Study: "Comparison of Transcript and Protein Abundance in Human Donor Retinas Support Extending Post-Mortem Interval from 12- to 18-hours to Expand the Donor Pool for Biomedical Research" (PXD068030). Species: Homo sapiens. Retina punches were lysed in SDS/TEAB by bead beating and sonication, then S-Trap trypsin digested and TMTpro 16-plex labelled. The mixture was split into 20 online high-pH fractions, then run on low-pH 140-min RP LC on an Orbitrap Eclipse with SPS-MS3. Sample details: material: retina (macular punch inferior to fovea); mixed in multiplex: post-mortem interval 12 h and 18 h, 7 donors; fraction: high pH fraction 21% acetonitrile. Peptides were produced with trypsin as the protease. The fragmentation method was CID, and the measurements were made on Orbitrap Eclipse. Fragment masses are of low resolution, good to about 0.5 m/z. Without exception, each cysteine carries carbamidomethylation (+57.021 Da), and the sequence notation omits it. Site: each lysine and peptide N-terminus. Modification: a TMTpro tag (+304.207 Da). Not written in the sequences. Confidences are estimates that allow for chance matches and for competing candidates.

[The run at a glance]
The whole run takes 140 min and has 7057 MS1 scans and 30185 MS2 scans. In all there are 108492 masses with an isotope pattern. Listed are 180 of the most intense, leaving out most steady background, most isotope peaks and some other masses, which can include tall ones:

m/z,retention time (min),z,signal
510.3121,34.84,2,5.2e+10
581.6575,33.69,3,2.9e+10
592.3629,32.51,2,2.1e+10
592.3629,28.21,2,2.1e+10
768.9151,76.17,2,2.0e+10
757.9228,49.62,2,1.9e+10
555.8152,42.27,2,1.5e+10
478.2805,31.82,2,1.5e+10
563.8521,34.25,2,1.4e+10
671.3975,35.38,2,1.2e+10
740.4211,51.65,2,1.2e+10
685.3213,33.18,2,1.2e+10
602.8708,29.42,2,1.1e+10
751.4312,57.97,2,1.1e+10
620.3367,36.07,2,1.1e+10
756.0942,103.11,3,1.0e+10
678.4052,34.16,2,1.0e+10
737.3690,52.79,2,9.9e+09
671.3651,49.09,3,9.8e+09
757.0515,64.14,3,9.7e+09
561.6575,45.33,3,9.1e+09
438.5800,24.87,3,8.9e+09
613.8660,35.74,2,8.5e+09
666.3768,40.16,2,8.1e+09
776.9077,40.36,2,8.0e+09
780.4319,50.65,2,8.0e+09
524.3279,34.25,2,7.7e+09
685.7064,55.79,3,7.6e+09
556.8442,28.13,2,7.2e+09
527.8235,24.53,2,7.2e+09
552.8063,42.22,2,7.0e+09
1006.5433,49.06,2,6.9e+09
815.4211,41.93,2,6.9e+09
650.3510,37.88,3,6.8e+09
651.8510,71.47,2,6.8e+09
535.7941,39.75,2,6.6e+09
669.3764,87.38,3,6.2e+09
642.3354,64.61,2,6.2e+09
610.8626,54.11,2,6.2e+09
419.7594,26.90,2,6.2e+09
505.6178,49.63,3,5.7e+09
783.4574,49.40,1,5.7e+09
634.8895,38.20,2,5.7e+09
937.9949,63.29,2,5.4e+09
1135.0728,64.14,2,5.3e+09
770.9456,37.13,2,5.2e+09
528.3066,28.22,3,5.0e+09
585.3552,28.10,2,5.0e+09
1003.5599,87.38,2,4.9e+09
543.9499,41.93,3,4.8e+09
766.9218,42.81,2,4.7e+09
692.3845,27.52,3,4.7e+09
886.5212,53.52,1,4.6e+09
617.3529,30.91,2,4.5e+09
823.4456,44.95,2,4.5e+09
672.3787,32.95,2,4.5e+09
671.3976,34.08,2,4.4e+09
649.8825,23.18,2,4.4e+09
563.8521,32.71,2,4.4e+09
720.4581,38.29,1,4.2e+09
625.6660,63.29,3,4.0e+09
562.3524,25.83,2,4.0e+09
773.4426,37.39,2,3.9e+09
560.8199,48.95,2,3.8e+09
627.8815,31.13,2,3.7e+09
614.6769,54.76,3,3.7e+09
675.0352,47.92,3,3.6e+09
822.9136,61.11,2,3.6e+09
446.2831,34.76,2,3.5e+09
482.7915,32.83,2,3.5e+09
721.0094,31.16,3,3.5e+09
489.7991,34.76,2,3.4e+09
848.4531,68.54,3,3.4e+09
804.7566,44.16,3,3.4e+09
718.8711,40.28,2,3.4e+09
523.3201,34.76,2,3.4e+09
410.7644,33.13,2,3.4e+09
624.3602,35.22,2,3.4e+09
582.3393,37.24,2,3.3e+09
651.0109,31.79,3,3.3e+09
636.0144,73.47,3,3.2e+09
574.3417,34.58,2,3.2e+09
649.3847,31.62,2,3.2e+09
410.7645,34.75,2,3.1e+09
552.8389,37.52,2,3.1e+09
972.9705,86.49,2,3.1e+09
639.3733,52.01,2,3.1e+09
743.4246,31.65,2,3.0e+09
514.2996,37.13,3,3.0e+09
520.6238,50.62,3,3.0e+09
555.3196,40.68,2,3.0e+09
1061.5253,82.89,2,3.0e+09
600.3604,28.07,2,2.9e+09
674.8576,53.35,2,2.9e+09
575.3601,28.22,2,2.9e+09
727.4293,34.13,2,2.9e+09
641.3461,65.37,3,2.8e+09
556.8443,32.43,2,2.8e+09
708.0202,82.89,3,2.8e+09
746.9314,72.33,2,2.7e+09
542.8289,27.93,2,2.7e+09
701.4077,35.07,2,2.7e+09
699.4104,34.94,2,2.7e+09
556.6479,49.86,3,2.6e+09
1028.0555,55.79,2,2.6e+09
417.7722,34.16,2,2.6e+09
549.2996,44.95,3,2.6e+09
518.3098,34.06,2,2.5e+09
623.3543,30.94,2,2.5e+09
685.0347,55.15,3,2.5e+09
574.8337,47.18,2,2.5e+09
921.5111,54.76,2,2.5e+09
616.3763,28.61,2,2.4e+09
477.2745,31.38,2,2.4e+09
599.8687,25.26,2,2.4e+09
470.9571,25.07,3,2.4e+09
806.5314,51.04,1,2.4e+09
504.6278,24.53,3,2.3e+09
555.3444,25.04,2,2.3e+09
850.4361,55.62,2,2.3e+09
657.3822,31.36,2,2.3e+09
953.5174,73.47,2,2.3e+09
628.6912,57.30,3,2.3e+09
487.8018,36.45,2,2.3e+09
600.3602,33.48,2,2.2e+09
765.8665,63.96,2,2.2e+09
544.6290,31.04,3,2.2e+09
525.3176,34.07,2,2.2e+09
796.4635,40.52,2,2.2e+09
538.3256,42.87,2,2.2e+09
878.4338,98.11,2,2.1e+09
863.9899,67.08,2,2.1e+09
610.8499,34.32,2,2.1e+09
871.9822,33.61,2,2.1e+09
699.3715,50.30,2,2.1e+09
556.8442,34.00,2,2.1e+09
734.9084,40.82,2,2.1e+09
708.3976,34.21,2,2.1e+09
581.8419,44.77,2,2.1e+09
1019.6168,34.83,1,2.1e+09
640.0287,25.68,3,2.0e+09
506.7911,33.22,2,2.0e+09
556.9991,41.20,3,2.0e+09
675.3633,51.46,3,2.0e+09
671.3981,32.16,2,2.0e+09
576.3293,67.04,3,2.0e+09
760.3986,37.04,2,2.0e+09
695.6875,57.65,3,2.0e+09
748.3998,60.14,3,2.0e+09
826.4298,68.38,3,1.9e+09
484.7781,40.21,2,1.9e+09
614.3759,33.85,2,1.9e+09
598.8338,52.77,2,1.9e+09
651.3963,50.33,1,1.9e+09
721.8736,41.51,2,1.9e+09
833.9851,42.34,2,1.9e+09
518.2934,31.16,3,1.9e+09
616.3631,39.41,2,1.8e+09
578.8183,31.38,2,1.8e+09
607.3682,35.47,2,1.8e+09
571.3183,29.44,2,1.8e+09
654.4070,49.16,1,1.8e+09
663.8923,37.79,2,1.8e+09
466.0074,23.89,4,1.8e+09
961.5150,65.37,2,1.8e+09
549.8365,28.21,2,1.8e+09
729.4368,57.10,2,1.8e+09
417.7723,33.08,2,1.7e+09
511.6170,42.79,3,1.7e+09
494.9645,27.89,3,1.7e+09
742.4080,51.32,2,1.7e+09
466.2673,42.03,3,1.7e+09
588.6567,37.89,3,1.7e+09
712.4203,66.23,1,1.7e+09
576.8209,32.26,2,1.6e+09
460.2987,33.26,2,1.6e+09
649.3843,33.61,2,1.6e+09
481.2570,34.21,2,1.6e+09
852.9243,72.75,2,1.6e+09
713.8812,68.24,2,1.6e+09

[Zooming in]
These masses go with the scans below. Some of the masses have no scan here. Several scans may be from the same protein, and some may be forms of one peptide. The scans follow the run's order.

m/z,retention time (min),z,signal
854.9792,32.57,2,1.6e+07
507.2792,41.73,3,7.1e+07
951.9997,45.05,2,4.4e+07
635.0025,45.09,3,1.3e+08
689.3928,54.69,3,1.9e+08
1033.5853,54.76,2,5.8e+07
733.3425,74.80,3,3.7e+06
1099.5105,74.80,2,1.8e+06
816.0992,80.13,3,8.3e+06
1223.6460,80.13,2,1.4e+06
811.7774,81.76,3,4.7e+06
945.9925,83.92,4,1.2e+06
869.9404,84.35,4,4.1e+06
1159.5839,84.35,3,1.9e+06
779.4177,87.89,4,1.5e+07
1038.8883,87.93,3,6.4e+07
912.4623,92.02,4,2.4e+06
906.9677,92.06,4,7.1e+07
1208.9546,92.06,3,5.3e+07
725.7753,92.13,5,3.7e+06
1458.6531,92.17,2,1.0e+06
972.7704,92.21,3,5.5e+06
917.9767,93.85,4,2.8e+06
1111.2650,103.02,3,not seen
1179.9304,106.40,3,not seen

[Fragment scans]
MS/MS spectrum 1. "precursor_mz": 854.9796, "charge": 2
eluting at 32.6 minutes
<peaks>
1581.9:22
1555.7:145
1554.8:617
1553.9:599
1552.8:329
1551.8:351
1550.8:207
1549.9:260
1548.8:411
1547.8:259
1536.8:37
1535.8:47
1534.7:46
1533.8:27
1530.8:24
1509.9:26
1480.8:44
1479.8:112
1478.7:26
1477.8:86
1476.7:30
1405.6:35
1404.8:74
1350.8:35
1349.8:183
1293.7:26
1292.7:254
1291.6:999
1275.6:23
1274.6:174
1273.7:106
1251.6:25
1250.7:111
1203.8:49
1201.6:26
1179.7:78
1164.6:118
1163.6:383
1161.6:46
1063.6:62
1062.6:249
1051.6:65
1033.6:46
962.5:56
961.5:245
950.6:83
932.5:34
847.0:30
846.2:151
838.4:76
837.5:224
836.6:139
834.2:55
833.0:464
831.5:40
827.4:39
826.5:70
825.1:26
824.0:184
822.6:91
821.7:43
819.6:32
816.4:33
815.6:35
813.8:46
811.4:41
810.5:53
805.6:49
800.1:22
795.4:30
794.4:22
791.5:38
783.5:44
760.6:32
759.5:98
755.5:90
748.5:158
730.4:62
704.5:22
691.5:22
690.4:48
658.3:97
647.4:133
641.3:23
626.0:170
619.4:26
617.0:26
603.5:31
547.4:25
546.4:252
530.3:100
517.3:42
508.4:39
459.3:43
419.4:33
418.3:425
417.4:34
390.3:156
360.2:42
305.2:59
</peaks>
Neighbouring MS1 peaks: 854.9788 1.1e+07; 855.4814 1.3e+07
Ranked matches:
#1 IQTTTTTQAVQGR (99%)
Protein: Neurobeachin (NBEA, Q8NFP9)
Ions assigned: y3+ 360.2, a1+ 390.3, b1+ 418.3, b1+ isotope 419.4, y4+ 459.3, y5+ 530.3, b2+ 546.4, b2+ isotope 547.4, a3+ 619.4, y6-NH3+ 641.3, b3+ 647.4, y6+ 658.3, b4-H2O+ 730.4, b4+ 748.5, y7+ 759.5, y7+ isotope 760.6, b5-H2O+ 831.5, precursor-H2O++ 846.2, b6-H2O+ 932.5, b6+ 950.6, y9+ 961.5, y9+ isotope 962.5, b7-H2O+ 1033.6, b7+ 1051.6, y10+ 1062.6, y10+ isotope 1063.6, b8-H2O+ 1161.6, y11+ 1163.6, y11+ isotope 1164.6, b8+ 1179.7, b9+ 1250.7, b9+ isotope 1251.6, y12-H2O+ 1273.7, y12-NH3+ 1274.6, y12-NH3+ isotope 1275.6, y12+ 1291.6, y12+ isotope 1292.7, b10+ 1349.8, b10+ isotope 1350.8, b11+ 1477.8, b11+ isotope 1478.7

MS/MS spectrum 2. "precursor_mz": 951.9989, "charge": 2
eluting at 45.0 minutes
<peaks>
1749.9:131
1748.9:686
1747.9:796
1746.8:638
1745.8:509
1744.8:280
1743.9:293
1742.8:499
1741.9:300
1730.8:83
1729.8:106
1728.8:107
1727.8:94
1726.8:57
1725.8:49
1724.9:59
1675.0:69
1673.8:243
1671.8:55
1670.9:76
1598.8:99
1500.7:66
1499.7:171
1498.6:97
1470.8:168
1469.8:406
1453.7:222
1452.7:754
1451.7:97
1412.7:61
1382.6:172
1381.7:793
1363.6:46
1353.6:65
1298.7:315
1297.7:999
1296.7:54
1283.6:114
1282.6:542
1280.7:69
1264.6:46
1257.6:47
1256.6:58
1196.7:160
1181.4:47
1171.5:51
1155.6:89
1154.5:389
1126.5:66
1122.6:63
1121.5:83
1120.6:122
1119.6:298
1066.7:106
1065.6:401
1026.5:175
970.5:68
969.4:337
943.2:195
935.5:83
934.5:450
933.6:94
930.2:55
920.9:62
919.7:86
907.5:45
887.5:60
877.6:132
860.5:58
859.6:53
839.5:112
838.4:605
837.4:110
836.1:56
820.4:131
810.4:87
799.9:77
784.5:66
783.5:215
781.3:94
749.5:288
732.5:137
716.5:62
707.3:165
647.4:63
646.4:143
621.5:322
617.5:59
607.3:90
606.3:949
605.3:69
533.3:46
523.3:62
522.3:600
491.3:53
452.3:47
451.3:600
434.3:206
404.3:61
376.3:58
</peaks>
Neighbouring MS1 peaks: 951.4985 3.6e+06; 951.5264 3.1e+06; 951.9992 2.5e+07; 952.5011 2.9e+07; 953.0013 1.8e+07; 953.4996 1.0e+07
Ranked matches:
#1 EGDTMMGQQVAK (99%)
Protein: Prostaglandin reductase 1 (PTGR1, Q14914)
Ions assigned: b1+ 434.3, y1+ 451.3, y1+ isotope 452.3, b2+ 491.3, y2+ 522.3, y2+ isotope 523.3, y7++ 533.3, b3+ 606.3, b3+ isotope 607.3, y3+ 621.5, b4+ 707.3, y4-NH3+ 732.5, y4+ 749.5, a5+ 810.4, b5-H2O+ 820.4, b5+ 838.4, b5+ isotope 839.5, y5-H2O+ 859.6, y5-NH3+ 860.5, y5+ 877.6, y6+ 934.5, y6+ isotope 935.5, precursor-H2O++ 943.2, b6+ 969.4, b6+ isotope 970.5, b7+ 1026.5, y7+ 1065.6, y7+ isotope 1066.7, a8+ 1126.5, b8+ 1154.5, b8+ isotope 1155.6, y8+ 1196.7, b9-H2O+ 1264.6, y9-NH3+ 1280.7, b9+ 1282.6, b9+ isotope 1283.6, y9+ 1297.7, y9+ isotope 1298.7, b10-H2O+ 1363.6, b10+ 1381.7, b10+ isotope 1382.6, y10+ 1412.7, y11-H2O+ 1451.7, b11+ 1452.7, b11+ isotope 1453.7, y11+ 1469.8, y11+ isotope 1470.8

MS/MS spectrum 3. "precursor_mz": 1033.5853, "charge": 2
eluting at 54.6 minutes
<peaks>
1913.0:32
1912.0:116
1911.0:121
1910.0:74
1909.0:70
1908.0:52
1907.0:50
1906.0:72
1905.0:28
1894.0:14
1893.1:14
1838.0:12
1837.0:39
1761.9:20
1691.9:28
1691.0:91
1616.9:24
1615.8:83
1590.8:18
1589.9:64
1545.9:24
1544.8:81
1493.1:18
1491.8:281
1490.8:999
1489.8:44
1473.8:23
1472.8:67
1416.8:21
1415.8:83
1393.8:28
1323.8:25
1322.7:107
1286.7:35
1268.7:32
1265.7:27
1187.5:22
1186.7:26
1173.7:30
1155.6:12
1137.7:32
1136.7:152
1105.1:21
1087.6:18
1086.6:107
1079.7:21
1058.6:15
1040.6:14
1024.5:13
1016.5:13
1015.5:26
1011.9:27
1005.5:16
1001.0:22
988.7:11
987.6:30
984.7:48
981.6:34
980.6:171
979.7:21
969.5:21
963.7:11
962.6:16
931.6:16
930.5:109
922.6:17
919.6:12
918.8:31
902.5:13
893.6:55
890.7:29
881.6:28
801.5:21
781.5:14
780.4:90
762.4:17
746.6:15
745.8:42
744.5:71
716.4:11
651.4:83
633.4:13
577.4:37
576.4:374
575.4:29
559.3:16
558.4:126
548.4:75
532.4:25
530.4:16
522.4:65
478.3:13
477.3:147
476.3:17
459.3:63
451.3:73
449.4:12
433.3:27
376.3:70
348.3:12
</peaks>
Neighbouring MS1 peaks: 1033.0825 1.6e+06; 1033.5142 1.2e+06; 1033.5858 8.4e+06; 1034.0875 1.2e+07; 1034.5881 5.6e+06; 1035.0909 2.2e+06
Ranked matches:
#1 ATVPAGEGVSLEEAK (99%)
Protein: Amphiphysin (AMPH, P49418)
Ions assigned: a1+ 348.3, b1+ 376.3, y1-H2O+ 433.3, y1+ 451.3, b2-H2O+ 459.3, b2+ 477.3, b2+ isotope 478.3, y2+ 522.4, a3+ 548.4, b3-H2O+ 558.4, b3-H2O+ isotope 559.3, b3+ 576.4, b3+ isotope 577.4, y3+ 651.4, b5+ 744.5, y4+ 780.4, y4+ isotope 781.5, b6+ 801.5, y5+ 893.6, b7+ 930.5, b7+ isotope 931.6, b8-H2O+ 969.5, y6+ 980.6, y6+ isotope 981.6, b8+ 987.6, b8+ isotope 988.7, y7+ 1079.7, b9+ 1086.6, b9+ isotope 1087.6, y8+ 1136.7, y8+ isotope 1137.7, b10-H2O+ 1155.6, b10+ 1173.7, y9+ 1265.7, b11-H2O+ 1268.7, b11+ 1286.7, y10+ 1322.7, y10+ isotope 1323.8, y11+ 1393.8, b12+ 1415.8, b12+ isotope 1416.8, y12-H2O+ 1472.8, y12+ 1490.8, y12+ isotope 1491.8, b13+ 1544.8, b13+ isotope 1545.9, y13+ 1589.9, y13+ isotope 1590.8, b14+ 1615.8, b14+ isotope 1616.9, y14+ 1691.0, y14+ isotope 1691.9

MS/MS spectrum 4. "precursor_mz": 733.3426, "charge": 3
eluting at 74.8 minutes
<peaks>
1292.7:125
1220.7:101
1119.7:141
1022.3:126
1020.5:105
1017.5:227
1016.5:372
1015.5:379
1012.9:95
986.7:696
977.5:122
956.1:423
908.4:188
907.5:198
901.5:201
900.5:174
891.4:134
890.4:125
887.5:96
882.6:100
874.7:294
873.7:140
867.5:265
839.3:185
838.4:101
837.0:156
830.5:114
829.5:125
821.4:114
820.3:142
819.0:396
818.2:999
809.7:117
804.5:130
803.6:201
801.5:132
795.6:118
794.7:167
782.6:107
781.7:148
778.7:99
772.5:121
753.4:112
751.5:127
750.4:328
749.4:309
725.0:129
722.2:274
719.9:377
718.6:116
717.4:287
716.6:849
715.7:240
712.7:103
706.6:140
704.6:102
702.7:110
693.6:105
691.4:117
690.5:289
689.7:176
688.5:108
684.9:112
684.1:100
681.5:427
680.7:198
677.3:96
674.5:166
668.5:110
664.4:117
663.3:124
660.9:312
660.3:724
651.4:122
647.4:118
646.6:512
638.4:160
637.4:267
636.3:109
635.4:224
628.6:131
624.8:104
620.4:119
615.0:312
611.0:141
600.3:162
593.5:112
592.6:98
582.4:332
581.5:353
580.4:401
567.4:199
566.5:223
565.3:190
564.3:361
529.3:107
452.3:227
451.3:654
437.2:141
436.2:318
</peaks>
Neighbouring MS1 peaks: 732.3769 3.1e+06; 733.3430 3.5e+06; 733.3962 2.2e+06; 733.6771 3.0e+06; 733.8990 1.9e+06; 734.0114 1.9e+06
Ranked matches:
#1 FEGDFDFESANAQFNR (90%)
Protein: Protein LSM14 homolog B (LSM14B, Q9BX40)
Ions assigned: y3+ 436.2, y4+ 564.3, y10++ 592.6, b3-H2O+ 620.4, y5+ 635.4, y5+ isotope 636.3, b8++ 646.6, y6+ 749.4, b4+ 753.4, b12++ 818.2, b5+ 900.5, y8+ 907.5, b6+ 1015.5

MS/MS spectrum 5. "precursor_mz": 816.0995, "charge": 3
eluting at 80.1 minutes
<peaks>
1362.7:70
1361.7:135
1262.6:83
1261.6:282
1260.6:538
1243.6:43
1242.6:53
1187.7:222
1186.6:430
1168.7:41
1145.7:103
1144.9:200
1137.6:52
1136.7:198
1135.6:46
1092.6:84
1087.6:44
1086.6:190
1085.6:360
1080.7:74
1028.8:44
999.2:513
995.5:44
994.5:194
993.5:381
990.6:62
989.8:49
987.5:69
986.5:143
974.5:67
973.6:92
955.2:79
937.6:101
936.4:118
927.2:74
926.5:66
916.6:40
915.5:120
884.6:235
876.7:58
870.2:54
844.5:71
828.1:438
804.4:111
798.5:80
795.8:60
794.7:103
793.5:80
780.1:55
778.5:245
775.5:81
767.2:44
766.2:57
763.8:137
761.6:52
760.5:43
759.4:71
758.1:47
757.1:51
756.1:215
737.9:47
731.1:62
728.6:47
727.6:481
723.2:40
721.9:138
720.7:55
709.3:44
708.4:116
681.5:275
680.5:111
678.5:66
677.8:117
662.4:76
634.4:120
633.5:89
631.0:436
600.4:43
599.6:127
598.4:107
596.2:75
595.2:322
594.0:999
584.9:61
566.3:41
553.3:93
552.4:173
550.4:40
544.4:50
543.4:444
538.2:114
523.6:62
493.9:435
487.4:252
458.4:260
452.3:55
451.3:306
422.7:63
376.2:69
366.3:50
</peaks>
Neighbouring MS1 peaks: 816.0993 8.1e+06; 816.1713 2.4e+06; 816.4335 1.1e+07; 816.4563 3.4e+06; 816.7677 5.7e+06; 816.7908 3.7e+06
Ranked matches:
#1 AEEPLAAVTPAVGLDLGM(ox)DTR (99%)
Protein: Amphiphysin (AMPH, P49418)
Ions assigned: b1+ 376.2, b6++ 458.4, b7++ 493.9, y4+ 538.2, b8++ 543.4, b9++ 594.0, y12++ 631.0, b10-H2O++ 633.5, b3+ 634.4, b11++ 677.8, y13++ 681.5, y6+ 708.4, y6+ isotope 709.3, y14-H2O++ 721.9, b12++ 727.6, y14++ 731.1, b13++ 756.1, b5+ 844.5, b6+ 915.5, b6+ isotope 916.6, b16++ 926.5, y8+ 936.4, b17++ 955.2, b7+ 986.5, b7+ isotope 987.5, y9+ 993.5, y9+ isotope 994.5, b8+ 1085.6, b8+ isotope 1086.6, y10+ 1092.6, b20++ 1136.7, b9-H2O+ 1168.7, b9+ 1186.6, b9+ isotope 1187.7, y12-H2O+ 1242.6, y12+ 1260.6, y12+ isotope 1261.6, y13+ 1361.7, y13+ isotope 1362.7

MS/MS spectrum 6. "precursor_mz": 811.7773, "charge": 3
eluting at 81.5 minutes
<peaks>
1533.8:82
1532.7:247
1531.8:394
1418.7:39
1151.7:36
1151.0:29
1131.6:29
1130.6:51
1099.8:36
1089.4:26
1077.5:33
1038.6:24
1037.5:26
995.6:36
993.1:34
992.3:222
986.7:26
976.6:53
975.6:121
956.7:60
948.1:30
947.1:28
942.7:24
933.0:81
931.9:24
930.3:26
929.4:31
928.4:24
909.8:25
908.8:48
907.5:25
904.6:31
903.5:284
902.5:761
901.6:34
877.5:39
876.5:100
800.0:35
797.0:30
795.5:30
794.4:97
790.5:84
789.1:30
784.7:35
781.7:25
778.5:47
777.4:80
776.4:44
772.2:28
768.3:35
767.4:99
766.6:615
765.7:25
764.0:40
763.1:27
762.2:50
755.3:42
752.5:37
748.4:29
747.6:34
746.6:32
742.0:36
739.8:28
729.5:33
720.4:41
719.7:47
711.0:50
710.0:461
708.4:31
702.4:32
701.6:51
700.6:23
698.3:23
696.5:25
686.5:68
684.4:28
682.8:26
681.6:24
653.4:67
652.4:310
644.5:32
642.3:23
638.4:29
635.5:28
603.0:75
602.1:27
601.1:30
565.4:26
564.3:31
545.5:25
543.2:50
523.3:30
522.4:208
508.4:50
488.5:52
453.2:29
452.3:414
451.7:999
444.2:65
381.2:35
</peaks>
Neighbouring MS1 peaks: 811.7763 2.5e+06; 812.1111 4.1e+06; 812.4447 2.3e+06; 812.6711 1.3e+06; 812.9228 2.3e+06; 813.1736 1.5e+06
Ranked matches:
#1 EDEVVVNDVDLPPWAK (99%)
Protein: Neurobeachin (NBEA, Q8NFP9)
Ions assigned: y5++ 451.7, y2+ 522.4, y2+ isotope 523.3, b9++ 652.4, y3+ 708.4, b10++ 710.0, b11++ 766.6, b4+ 777.4, b4+ isotope 778.5, b5+ 876.5, b5+ isotope 877.5, y5+ 902.5, y5+ isotope 903.5, b6+ 975.6, b6+ isotope 976.6, b15++ 992.3, y7+ 1130.6, y7+ isotope 1131.6, b10+ 1418.7, b11+ 1531.8, b11+ isotope 1532.7

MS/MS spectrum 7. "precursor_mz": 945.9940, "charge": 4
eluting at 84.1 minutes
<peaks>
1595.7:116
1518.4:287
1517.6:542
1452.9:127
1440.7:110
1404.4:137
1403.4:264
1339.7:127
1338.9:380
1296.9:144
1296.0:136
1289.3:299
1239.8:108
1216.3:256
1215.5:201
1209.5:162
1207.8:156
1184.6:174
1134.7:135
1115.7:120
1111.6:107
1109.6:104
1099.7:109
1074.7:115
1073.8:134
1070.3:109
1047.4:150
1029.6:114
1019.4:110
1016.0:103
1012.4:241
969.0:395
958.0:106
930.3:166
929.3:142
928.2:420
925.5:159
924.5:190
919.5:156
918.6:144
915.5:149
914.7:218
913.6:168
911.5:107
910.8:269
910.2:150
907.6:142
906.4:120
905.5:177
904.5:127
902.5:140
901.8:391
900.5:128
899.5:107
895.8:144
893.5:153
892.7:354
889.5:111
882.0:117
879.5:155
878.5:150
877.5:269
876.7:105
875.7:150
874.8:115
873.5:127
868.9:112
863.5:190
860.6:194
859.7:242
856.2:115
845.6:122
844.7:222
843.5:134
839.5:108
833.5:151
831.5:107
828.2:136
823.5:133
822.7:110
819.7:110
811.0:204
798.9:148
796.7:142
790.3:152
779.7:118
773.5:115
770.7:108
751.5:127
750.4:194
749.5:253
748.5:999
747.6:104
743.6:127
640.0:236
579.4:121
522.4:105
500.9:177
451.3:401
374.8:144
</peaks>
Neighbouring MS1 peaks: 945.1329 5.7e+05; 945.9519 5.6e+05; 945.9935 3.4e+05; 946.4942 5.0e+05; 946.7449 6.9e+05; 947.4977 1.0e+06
Ranked matches:
#1 RSLEPLPSSGPDFGGLGEEAEFVEVEPEAK (99%)
Protein: Sorting and assembly machinery component 50 homolog (SAMM50, Q9Y512)
Ions assigned: y1+ 451.3, b6++ 500.9, y2+ 522.4, y4+ 748.5, y4+ isotope 749.5, b4-NH3+ 773.5, b4+ 790.3, b13++ 844.7, y5+ 877.5, y5+ isotope 878.5, b15-H2O++ 892.7, b15++ 901.8, b16++ 958.0, b19++ 1115.7, b8+ 1184.6, b22++ 1289.3, b23++ 1338.9, b24++ 1403.4, b25++ 1452.9, b26++ 1517.6

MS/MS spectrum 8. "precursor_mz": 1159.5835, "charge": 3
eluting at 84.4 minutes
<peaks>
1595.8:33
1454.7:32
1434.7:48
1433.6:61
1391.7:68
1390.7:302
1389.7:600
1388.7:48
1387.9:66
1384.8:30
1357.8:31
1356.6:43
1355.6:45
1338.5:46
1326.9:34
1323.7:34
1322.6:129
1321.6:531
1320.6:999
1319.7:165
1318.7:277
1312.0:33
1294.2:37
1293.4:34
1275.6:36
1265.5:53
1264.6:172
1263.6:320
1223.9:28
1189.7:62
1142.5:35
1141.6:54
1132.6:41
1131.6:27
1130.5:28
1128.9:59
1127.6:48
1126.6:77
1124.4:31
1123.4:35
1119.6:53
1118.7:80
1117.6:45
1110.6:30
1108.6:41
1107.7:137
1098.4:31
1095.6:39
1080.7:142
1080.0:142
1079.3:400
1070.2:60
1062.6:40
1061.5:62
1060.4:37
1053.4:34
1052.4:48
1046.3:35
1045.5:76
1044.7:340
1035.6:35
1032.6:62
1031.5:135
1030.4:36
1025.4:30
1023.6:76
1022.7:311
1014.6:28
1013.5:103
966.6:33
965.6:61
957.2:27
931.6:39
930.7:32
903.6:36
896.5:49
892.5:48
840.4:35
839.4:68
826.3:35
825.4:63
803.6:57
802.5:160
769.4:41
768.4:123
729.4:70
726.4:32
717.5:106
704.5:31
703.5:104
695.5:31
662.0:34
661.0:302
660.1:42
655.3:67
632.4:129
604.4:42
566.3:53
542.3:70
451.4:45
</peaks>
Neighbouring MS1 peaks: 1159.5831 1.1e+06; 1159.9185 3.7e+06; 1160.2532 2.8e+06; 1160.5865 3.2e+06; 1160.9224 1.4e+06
Ranked matches:
#1 DLAVVTQSAEAPAEEDLLGPNCYYDK (99%)
Protein: Protein LSM14 homolog B (LSM14B, Q9BX40)
Ions assigned: y1+ 451.4, y2+ 566.3, b3+ 604.4, y7++ 632.4, y8++ 661.0, b4+ 703.5, b4+ isotope 704.5, y9++ 717.5, y3+ 729.4, b5+ 802.5, b5+ isotope 803.6, y4+ 892.5, b6+ 903.6, b7-H2O+ or b17-H2O++ 1013.5, b17++ 1022.7, b7+ 1031.5, b7+ isotope 1032.6, y15++ 1044.7, y5+ 1052.4, y5+ isotope 1053.4, b18++ 1079.3, b19++ 1107.7, b8+ 1118.7, b8+ isotope 1119.6, b9+ 1189.7, y7+ 1263.6, y7+ isotope 1264.6, b10+ 1318.7, b10+ isotope 1319.7, y8+ 1320.6, y8+ isotope 1321.6, b11+ 1389.7, b11+ isotope 1390.7, y9+ 1433.6, y9+ isotope 1434.7

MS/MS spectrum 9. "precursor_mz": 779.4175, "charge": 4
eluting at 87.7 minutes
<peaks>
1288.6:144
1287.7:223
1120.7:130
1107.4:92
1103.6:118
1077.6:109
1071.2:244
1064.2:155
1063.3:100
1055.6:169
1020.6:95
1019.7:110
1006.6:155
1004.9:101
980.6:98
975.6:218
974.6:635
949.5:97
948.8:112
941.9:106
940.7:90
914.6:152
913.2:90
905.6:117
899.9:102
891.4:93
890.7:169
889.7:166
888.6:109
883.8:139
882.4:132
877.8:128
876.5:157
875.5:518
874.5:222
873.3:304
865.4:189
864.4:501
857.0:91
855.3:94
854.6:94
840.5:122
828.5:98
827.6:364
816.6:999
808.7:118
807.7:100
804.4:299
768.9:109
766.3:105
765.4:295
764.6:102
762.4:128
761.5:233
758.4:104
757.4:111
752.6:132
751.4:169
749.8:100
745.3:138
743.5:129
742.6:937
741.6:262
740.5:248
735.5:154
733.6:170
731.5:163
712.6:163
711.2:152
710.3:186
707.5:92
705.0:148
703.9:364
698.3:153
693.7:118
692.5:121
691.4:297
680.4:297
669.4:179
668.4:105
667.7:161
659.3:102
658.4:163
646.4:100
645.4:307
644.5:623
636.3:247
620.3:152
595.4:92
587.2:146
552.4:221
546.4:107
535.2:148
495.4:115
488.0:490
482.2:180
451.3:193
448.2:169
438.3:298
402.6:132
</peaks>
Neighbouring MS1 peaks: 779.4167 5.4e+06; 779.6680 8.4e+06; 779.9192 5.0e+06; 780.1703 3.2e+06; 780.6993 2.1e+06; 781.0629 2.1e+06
Ranked matches:
#1 LSDALAVEDDQVAPVPLNVVETSSSVR (99%)
Protein: Kinectin (KTN1, Q86UP2)
Ions assigned: y4+ 448.2, b7++ 488.0, y5+ 535.2, b3+ 620.3, y6+ 636.3, y12++ 644.5, b4+ 691.4, b4+ isotope 692.5, y14++ 742.6, y7+ 765.4, y7+ isotope 766.3, b5+ 804.4, b13++ 816.6, y16++ 827.6, y8+ 864.4, y8+ isotope 865.4, b6+ 875.5, b6+ isotope 876.5, b15++ 914.6, b7+ 974.6, b7+ isotope 975.6, y19++ 1006.6, b17++ 1019.7, y20++ 1071.2, y10+ 1077.6, b8+ 1103.6, y21++ 1120.7, y12+ 1287.7, y12+ isotope 1288.6

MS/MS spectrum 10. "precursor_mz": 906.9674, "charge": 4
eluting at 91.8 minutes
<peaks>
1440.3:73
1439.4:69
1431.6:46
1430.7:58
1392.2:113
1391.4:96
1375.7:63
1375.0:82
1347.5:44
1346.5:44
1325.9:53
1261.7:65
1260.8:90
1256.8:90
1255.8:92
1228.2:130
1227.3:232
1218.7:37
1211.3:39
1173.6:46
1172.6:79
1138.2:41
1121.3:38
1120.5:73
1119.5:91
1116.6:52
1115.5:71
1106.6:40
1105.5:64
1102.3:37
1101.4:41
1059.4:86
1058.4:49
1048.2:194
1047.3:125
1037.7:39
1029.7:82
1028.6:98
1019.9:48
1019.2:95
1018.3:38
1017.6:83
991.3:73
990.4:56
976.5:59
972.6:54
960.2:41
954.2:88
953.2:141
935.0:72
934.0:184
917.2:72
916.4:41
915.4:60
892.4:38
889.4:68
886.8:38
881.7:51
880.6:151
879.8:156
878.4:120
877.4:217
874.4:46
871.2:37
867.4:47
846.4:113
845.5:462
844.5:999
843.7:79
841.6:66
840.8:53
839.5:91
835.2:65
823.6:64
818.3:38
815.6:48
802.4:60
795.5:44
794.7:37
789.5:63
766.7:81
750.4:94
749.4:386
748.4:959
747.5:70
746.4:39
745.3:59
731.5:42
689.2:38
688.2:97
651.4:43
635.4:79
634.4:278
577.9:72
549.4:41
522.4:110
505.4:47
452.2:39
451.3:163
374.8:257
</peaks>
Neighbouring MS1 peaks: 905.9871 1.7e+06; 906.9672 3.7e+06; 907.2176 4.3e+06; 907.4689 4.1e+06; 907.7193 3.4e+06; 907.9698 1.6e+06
Against scan 7, the neutral mass is about 156.11 Da lighter. Recurring here: that scan's y1+, y2+, y4+ and y5+. Shifted by that mass, divided by the ion's charge: scan 7's b4+ to 634.4 (b3+ here), b8+ to 1028.6 (b7+ here), b16++ to 879.8 (b15++ here), b23++ to 1260.8 (b22++ here), b25++ to 1375.0 (b24++ here).
Ranked matches:
#1 SLEPLPSSGPDFGGLGEEAEFVEVEPEAK (99%)
Protein: Sorting and assembly machinery component 50 homolog (SAMM50, Q9Y512)
Ions assigned: y4++ 374.8, y1+ 451.3, y1+ isotope 452.2, y2+ 522.4, b3+ 634.4, b3+ isotope 635.4, y3+ 651.4, y4+ 748.4, y4+ isotope 749.4, b5+ 844.5, b5+ isotope 845.5, y5+ 877.4, y5+ isotope 878.4, b15++ 879.8, y14++ 934.0, y6+ 976.5, y16++ 1019.2, b7+ 1028.6, y7+ 1105.5, y7+ isotope 1106.6, b8+ 1115.5, b8+ isotope 1116.6, b9+ 1172.6, b9+ isotope 1173.6, y20++ 1227.3, y21++ 1255.8, b22++ 1260.8, b24++ 1375.0, y24++ 1391.4

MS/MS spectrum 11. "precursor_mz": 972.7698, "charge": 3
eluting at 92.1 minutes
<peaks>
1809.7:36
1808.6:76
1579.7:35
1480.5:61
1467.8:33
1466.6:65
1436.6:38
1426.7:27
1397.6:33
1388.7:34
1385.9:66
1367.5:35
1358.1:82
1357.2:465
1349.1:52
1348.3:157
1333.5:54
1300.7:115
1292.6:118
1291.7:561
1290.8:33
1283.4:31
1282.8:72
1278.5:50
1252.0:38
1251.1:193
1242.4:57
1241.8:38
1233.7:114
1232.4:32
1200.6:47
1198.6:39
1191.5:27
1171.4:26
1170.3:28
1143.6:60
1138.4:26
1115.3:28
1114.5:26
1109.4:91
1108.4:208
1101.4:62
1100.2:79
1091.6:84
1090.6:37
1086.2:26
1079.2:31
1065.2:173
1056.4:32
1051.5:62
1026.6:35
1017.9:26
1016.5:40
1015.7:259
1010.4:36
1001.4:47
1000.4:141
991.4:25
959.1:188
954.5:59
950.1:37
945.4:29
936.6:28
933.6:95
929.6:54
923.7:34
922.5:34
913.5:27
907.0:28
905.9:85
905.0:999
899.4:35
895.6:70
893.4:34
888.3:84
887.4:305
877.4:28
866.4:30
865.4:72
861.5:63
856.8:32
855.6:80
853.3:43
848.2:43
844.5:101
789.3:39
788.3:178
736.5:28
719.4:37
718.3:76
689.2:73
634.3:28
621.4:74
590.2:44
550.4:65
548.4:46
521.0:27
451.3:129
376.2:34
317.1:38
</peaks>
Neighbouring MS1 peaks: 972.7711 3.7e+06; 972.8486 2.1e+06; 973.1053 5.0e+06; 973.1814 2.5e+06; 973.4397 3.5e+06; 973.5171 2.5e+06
Ranked matches:
#1 ASPDGYDCYFDNVGGEFSNTVIGQ (90%)
Protein: Prostaglandin reductase 1 (PTGR1, Q14914)
Ions assigned: y3+ 317.1, b1+ 376.2, y7+ 718.3, y7+ isotope 719.4, y8+ 865.4, y8+ isotope 866.4, b6-H2O+ 877.4, b6+ 895.6, b13++ 905.0, b14++ 933.6, b7+ 1010.4, b16++ 1026.6, y10+ 1051.5, y11-H2O+ 1090.6, b17++ 1100.2, y11+ 1108.4, y11+ isotope 1109.4, b18++ 1143.6, b19++ 1200.6, b20++ 1251.1, b21-H2O++ 1291.7, b21++ 1300.7, b9+ 1333.5, b22-H2O++ 1348.3, b22++ 1357.2, y14+ 1436.6, b10+ 1480.5

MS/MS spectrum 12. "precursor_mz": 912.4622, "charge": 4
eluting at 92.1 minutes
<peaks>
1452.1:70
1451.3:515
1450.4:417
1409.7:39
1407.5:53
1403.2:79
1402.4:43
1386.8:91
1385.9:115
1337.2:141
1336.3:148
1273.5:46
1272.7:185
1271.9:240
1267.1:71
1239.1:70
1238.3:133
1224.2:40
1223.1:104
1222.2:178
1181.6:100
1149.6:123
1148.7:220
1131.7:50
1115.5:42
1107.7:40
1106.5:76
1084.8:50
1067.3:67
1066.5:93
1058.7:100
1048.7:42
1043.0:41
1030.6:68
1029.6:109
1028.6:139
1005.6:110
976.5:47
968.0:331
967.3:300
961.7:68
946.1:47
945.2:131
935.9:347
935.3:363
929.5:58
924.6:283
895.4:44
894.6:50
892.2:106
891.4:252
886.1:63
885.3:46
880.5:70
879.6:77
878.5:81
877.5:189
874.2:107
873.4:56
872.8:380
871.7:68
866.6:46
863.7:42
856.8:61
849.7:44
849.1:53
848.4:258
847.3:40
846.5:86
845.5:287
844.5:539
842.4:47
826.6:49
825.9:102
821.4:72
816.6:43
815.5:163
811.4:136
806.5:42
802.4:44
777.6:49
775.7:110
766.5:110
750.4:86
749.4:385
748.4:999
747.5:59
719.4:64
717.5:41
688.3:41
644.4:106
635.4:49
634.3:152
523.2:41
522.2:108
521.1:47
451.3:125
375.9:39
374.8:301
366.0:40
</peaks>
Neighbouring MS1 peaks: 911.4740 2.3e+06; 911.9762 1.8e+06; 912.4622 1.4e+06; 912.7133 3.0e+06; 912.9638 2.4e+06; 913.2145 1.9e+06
Relative to scan 10, this peptide measures about 21.98 Da heavier. The peaks in common include that scan's b5+, b7+, y1+, y2+, y4+, y4++, y5+ and y6+. Moved by the same mass, divided by the ion's charge: that scan's b22++ to 1271.9, b24++ to 1385.9, y14++ to 945.2, y20++ to 1238.3.
Ranked matches:
#1 SLEPLPSSGPDFGGLGEEAEFVEVEPEAK and a sodium ion in place of a proton (+21.982 Da), position not fixed by the fragments (90%)
Protein: Sorting and assembly machinery component 50 homolog (SAMM50, Q9Y512)
Ions assigned: y4++ 374.8, y1+ 451.3, y2+ 522.2, y2+ isotope 523.2, b3+ 634.3, b3+ isotope 635.4, y4+ 748.4, y4+ isotope 749.4, b12++ 766.5, b5+ 844.5, b5+ isotope 845.5, y5+ 877.5, y5+ isotope 878.5, y14-H2O++ 935.9, y14++ 945.2, y6+ 976.5, b7+ 1028.6, b7+ isotope 1029.6, y17++ 1058.7, b20++ 1148.7, b21++ 1222.2, y20++ 1238.3, b22++ 1271.9, b23++ 1336.3, b24++ 1385.9, b25++ 1450.4

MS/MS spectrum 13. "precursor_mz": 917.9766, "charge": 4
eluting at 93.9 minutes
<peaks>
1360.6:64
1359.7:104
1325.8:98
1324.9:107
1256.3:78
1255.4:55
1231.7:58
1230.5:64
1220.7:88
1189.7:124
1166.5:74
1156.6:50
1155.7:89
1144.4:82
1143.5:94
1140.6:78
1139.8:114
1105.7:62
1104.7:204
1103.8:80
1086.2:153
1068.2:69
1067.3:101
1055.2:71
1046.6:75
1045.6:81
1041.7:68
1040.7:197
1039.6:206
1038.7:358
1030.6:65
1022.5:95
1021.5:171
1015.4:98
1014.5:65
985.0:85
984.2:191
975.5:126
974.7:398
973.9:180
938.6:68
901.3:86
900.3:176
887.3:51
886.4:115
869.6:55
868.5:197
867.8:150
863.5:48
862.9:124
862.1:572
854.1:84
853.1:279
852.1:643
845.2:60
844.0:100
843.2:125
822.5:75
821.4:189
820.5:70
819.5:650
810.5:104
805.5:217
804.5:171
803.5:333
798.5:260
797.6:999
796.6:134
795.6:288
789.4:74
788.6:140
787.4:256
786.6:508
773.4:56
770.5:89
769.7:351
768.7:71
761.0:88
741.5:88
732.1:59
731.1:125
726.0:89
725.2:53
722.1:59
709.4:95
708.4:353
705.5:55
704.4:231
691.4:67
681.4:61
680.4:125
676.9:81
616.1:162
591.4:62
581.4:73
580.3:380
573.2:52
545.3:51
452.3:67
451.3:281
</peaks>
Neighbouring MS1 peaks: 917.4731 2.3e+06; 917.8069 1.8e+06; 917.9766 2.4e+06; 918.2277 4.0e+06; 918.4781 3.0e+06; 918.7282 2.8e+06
Ranked matches:
#1 SQAIVNQNAETELMLEGDDDAVSLLQEK (99%)
Protein: Neurobeachin (NBEA, Q8NFP9)
Ions assigned: y1+ 451.3, y1+ isotope 452.3, y2+ 580.3, y2+ isotope 581.4, b3+ 591.4, y3-NH3+ 691.4, b4+ 704.4, b4+ isotope 705.5, y3+ 708.4, y3+ isotope 709.4, y12++ 797.6, b5+ 803.5, b5+ isotope 804.5, y4+ 821.4, y4+ isotope 822.5, b13++ 852.1, y13++ 862.1, y15++ 984.2, y6+ 1021.5, y6+ isotope 1022.5, b16++ 1038.7, b7+ 1045.6, b17++ 1067.3, y18++ 1155.7, b22++ 1324.9, b10+ 1359.7, b10+ isotope 1360.6

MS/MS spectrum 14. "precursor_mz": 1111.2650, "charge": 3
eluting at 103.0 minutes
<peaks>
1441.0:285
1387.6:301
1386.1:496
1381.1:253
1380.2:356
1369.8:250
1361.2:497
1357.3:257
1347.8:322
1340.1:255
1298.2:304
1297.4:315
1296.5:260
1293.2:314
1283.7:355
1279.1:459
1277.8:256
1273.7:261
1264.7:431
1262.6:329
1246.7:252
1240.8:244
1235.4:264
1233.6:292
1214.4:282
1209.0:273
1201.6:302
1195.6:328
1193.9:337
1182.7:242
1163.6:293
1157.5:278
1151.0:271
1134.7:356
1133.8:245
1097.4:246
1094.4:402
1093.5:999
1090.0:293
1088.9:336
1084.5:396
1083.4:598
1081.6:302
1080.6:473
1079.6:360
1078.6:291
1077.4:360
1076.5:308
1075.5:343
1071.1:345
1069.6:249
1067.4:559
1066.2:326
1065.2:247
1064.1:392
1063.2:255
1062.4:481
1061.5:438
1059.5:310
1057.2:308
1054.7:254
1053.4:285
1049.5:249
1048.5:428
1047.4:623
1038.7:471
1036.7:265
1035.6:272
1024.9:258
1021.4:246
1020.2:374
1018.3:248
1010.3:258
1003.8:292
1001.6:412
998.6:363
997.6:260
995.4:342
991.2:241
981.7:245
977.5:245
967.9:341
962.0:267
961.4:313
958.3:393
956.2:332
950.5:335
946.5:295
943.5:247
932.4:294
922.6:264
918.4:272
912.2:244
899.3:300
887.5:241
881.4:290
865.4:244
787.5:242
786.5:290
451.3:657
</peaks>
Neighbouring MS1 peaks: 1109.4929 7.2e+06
Ranked matches: no confident match

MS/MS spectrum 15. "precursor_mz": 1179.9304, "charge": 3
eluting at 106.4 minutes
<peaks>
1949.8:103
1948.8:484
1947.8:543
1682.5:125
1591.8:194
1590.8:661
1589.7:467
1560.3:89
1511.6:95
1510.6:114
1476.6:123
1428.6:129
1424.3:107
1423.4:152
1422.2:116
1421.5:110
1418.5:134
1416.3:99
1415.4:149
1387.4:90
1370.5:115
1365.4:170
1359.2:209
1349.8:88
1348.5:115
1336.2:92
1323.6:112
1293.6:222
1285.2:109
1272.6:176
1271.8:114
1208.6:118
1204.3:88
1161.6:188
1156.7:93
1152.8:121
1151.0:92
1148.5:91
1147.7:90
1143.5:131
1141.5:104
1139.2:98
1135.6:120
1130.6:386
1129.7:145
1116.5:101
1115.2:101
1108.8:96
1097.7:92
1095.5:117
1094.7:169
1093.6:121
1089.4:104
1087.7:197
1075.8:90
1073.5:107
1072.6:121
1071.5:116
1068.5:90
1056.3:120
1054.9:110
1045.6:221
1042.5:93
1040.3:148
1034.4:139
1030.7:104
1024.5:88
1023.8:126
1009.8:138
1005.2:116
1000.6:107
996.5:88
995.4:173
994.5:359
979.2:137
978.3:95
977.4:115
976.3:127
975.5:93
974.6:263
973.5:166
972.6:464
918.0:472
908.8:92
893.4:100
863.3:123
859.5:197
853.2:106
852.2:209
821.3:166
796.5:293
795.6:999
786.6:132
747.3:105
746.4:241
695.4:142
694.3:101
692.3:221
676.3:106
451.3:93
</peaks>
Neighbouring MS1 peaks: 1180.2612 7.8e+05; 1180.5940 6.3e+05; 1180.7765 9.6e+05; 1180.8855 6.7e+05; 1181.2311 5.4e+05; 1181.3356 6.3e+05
Ranked matches:
#1 QVDVLIDTCQGDDALPN(deam)GLDVTFEVTELR (75%)
#2 QVDVLIDTCQGDDALPNGLDVTFEVTELR via the M+1 peak (15%)
Protein: Sorting and assembly machinery component 50 homolog (SAMM50, Q9Y512)
Ions assigned for the leading candidate: y6+ or b4+ 746.4, y14++ 795.6, b5+ 859.5, y7+ 893.4, b14++ 918.0, b6+ 972.6, b6+ isotope 973.5, b15++ 974.6, y8+ 994.5, y8+ isotope 995.4, b17-H2O++ 1071.5, b7+ 1087.7, y9+ 1093.6, b19-H2O++ 1156.7, y10+ 1208.6, b21++ 1272.6, b22++ 1323.6, b10+ or y13-NH3+ 1476.6, b25++ 1510.6, y14+ 1590.8, y14+ isotope 1591.8, b28++ 1682.5, b15+ 1947.8, b15+ isotope 1948.8

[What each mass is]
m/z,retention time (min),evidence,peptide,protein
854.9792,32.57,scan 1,IQTTTTTQAVQGR,NBEA
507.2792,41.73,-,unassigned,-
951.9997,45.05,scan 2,EGDTMMGQQVAK,PTGR1
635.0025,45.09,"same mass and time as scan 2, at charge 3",EGDTMMGQQVAK,PTGR1
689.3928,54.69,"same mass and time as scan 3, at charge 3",ATVPAGEGVSLEEAK,AMPH
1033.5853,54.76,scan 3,ATVPAGEGVSLEEAK,AMPH
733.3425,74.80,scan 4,FEGDFDFESANAQFNR,LSM14B
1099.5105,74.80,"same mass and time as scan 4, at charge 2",FEGDFDFESANAQFNR,LSM14B
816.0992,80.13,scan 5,AEEPLAAVTPAVGLDLGM(ox)DTR,AMPH
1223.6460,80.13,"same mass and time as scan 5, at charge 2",AEEPLAAVTPAVGLDLGM(ox)DTR,AMPH
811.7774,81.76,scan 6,EDEVVVNDVDLPPWAK,NBEA
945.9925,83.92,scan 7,RSLEPLPSSGPDFGGLGEEAEFVEVEPEAK,SAMM50
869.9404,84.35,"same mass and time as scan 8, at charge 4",DLAVVTQSAEAPAEEDLLGPNCYYDK,LSM14B
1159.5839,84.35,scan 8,DLAVVTQSAEAPAEEDLLGPNCYYDK,LSM14B
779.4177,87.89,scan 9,LSDALAVEDDQVAPVPLNVVETSSSVR,KTN1
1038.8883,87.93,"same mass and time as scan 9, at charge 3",LSDALAVEDDQVAPVPLNVVETSSSVR,KTN1
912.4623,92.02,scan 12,"SLEPLPSSGPDFGGLGEEAEFVEVEPEAK plus a sodium ion in place of a proton (+21.982 Da), site not determined",SAMM50
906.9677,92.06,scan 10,SLEPLPSSGPDFGGLGEEAEFVEVEPEAK,SAMM50
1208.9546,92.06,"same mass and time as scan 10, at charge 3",SLEPLPSSGPDFGGLGEEAEFVEVEPEAK,SAMM50
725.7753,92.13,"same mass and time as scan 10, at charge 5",SLEPLPSSGPDFGGLGEEAEFVEVEPEAK,SAMM50
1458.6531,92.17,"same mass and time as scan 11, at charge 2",ASPDGYDCYFDNVGGEFSNTVIGQ,PTGR1
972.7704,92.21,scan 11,ASPDGYDCYFDNVGGEFSNTVIGQ,PTGR1
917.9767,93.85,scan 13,SQAIVNQNAETELMLEGDDDAVSLLQEK,NBEA
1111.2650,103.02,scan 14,unassigned,-
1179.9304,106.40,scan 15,QVDVLIDTCQGDDALPN(deam)GLDVTFEVTELR (uncertain),SAMM50

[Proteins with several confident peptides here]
- Scans 1, 6 and 13: 3 peptides of Neurobeachin (NBEA, Q8NFP9). These scans cover residues 1280-1292, 2116-2143 and 2457-2472 of its 2946 residues.
- Scans 2 and 11: 2 peptides of Prostaglandin reductase 1 (PTGR1, Q14914). These scans cover residues 59-70 and 206-229 of its 329 residues.
- Scans 3 and 5: 2 peptides of Amphiphysin (AMPH, P49418). These scans cover residues 437-457 and 497-511 of its 695 residues.
- Scans 4 and 8: 2 peptides of Protein LSM14 homolog B (LSM14B, Q9BX40). These scans cover residues 249-264 and 289-314 of its 385 residues.
- Scans 7, 10, 12 and 15: 3 peptides of Sorting and assembly machinery component 50 homolog (SAMM50, Q9Y512). These scans cover residues 7-36 and 98-126 of its 469 residues.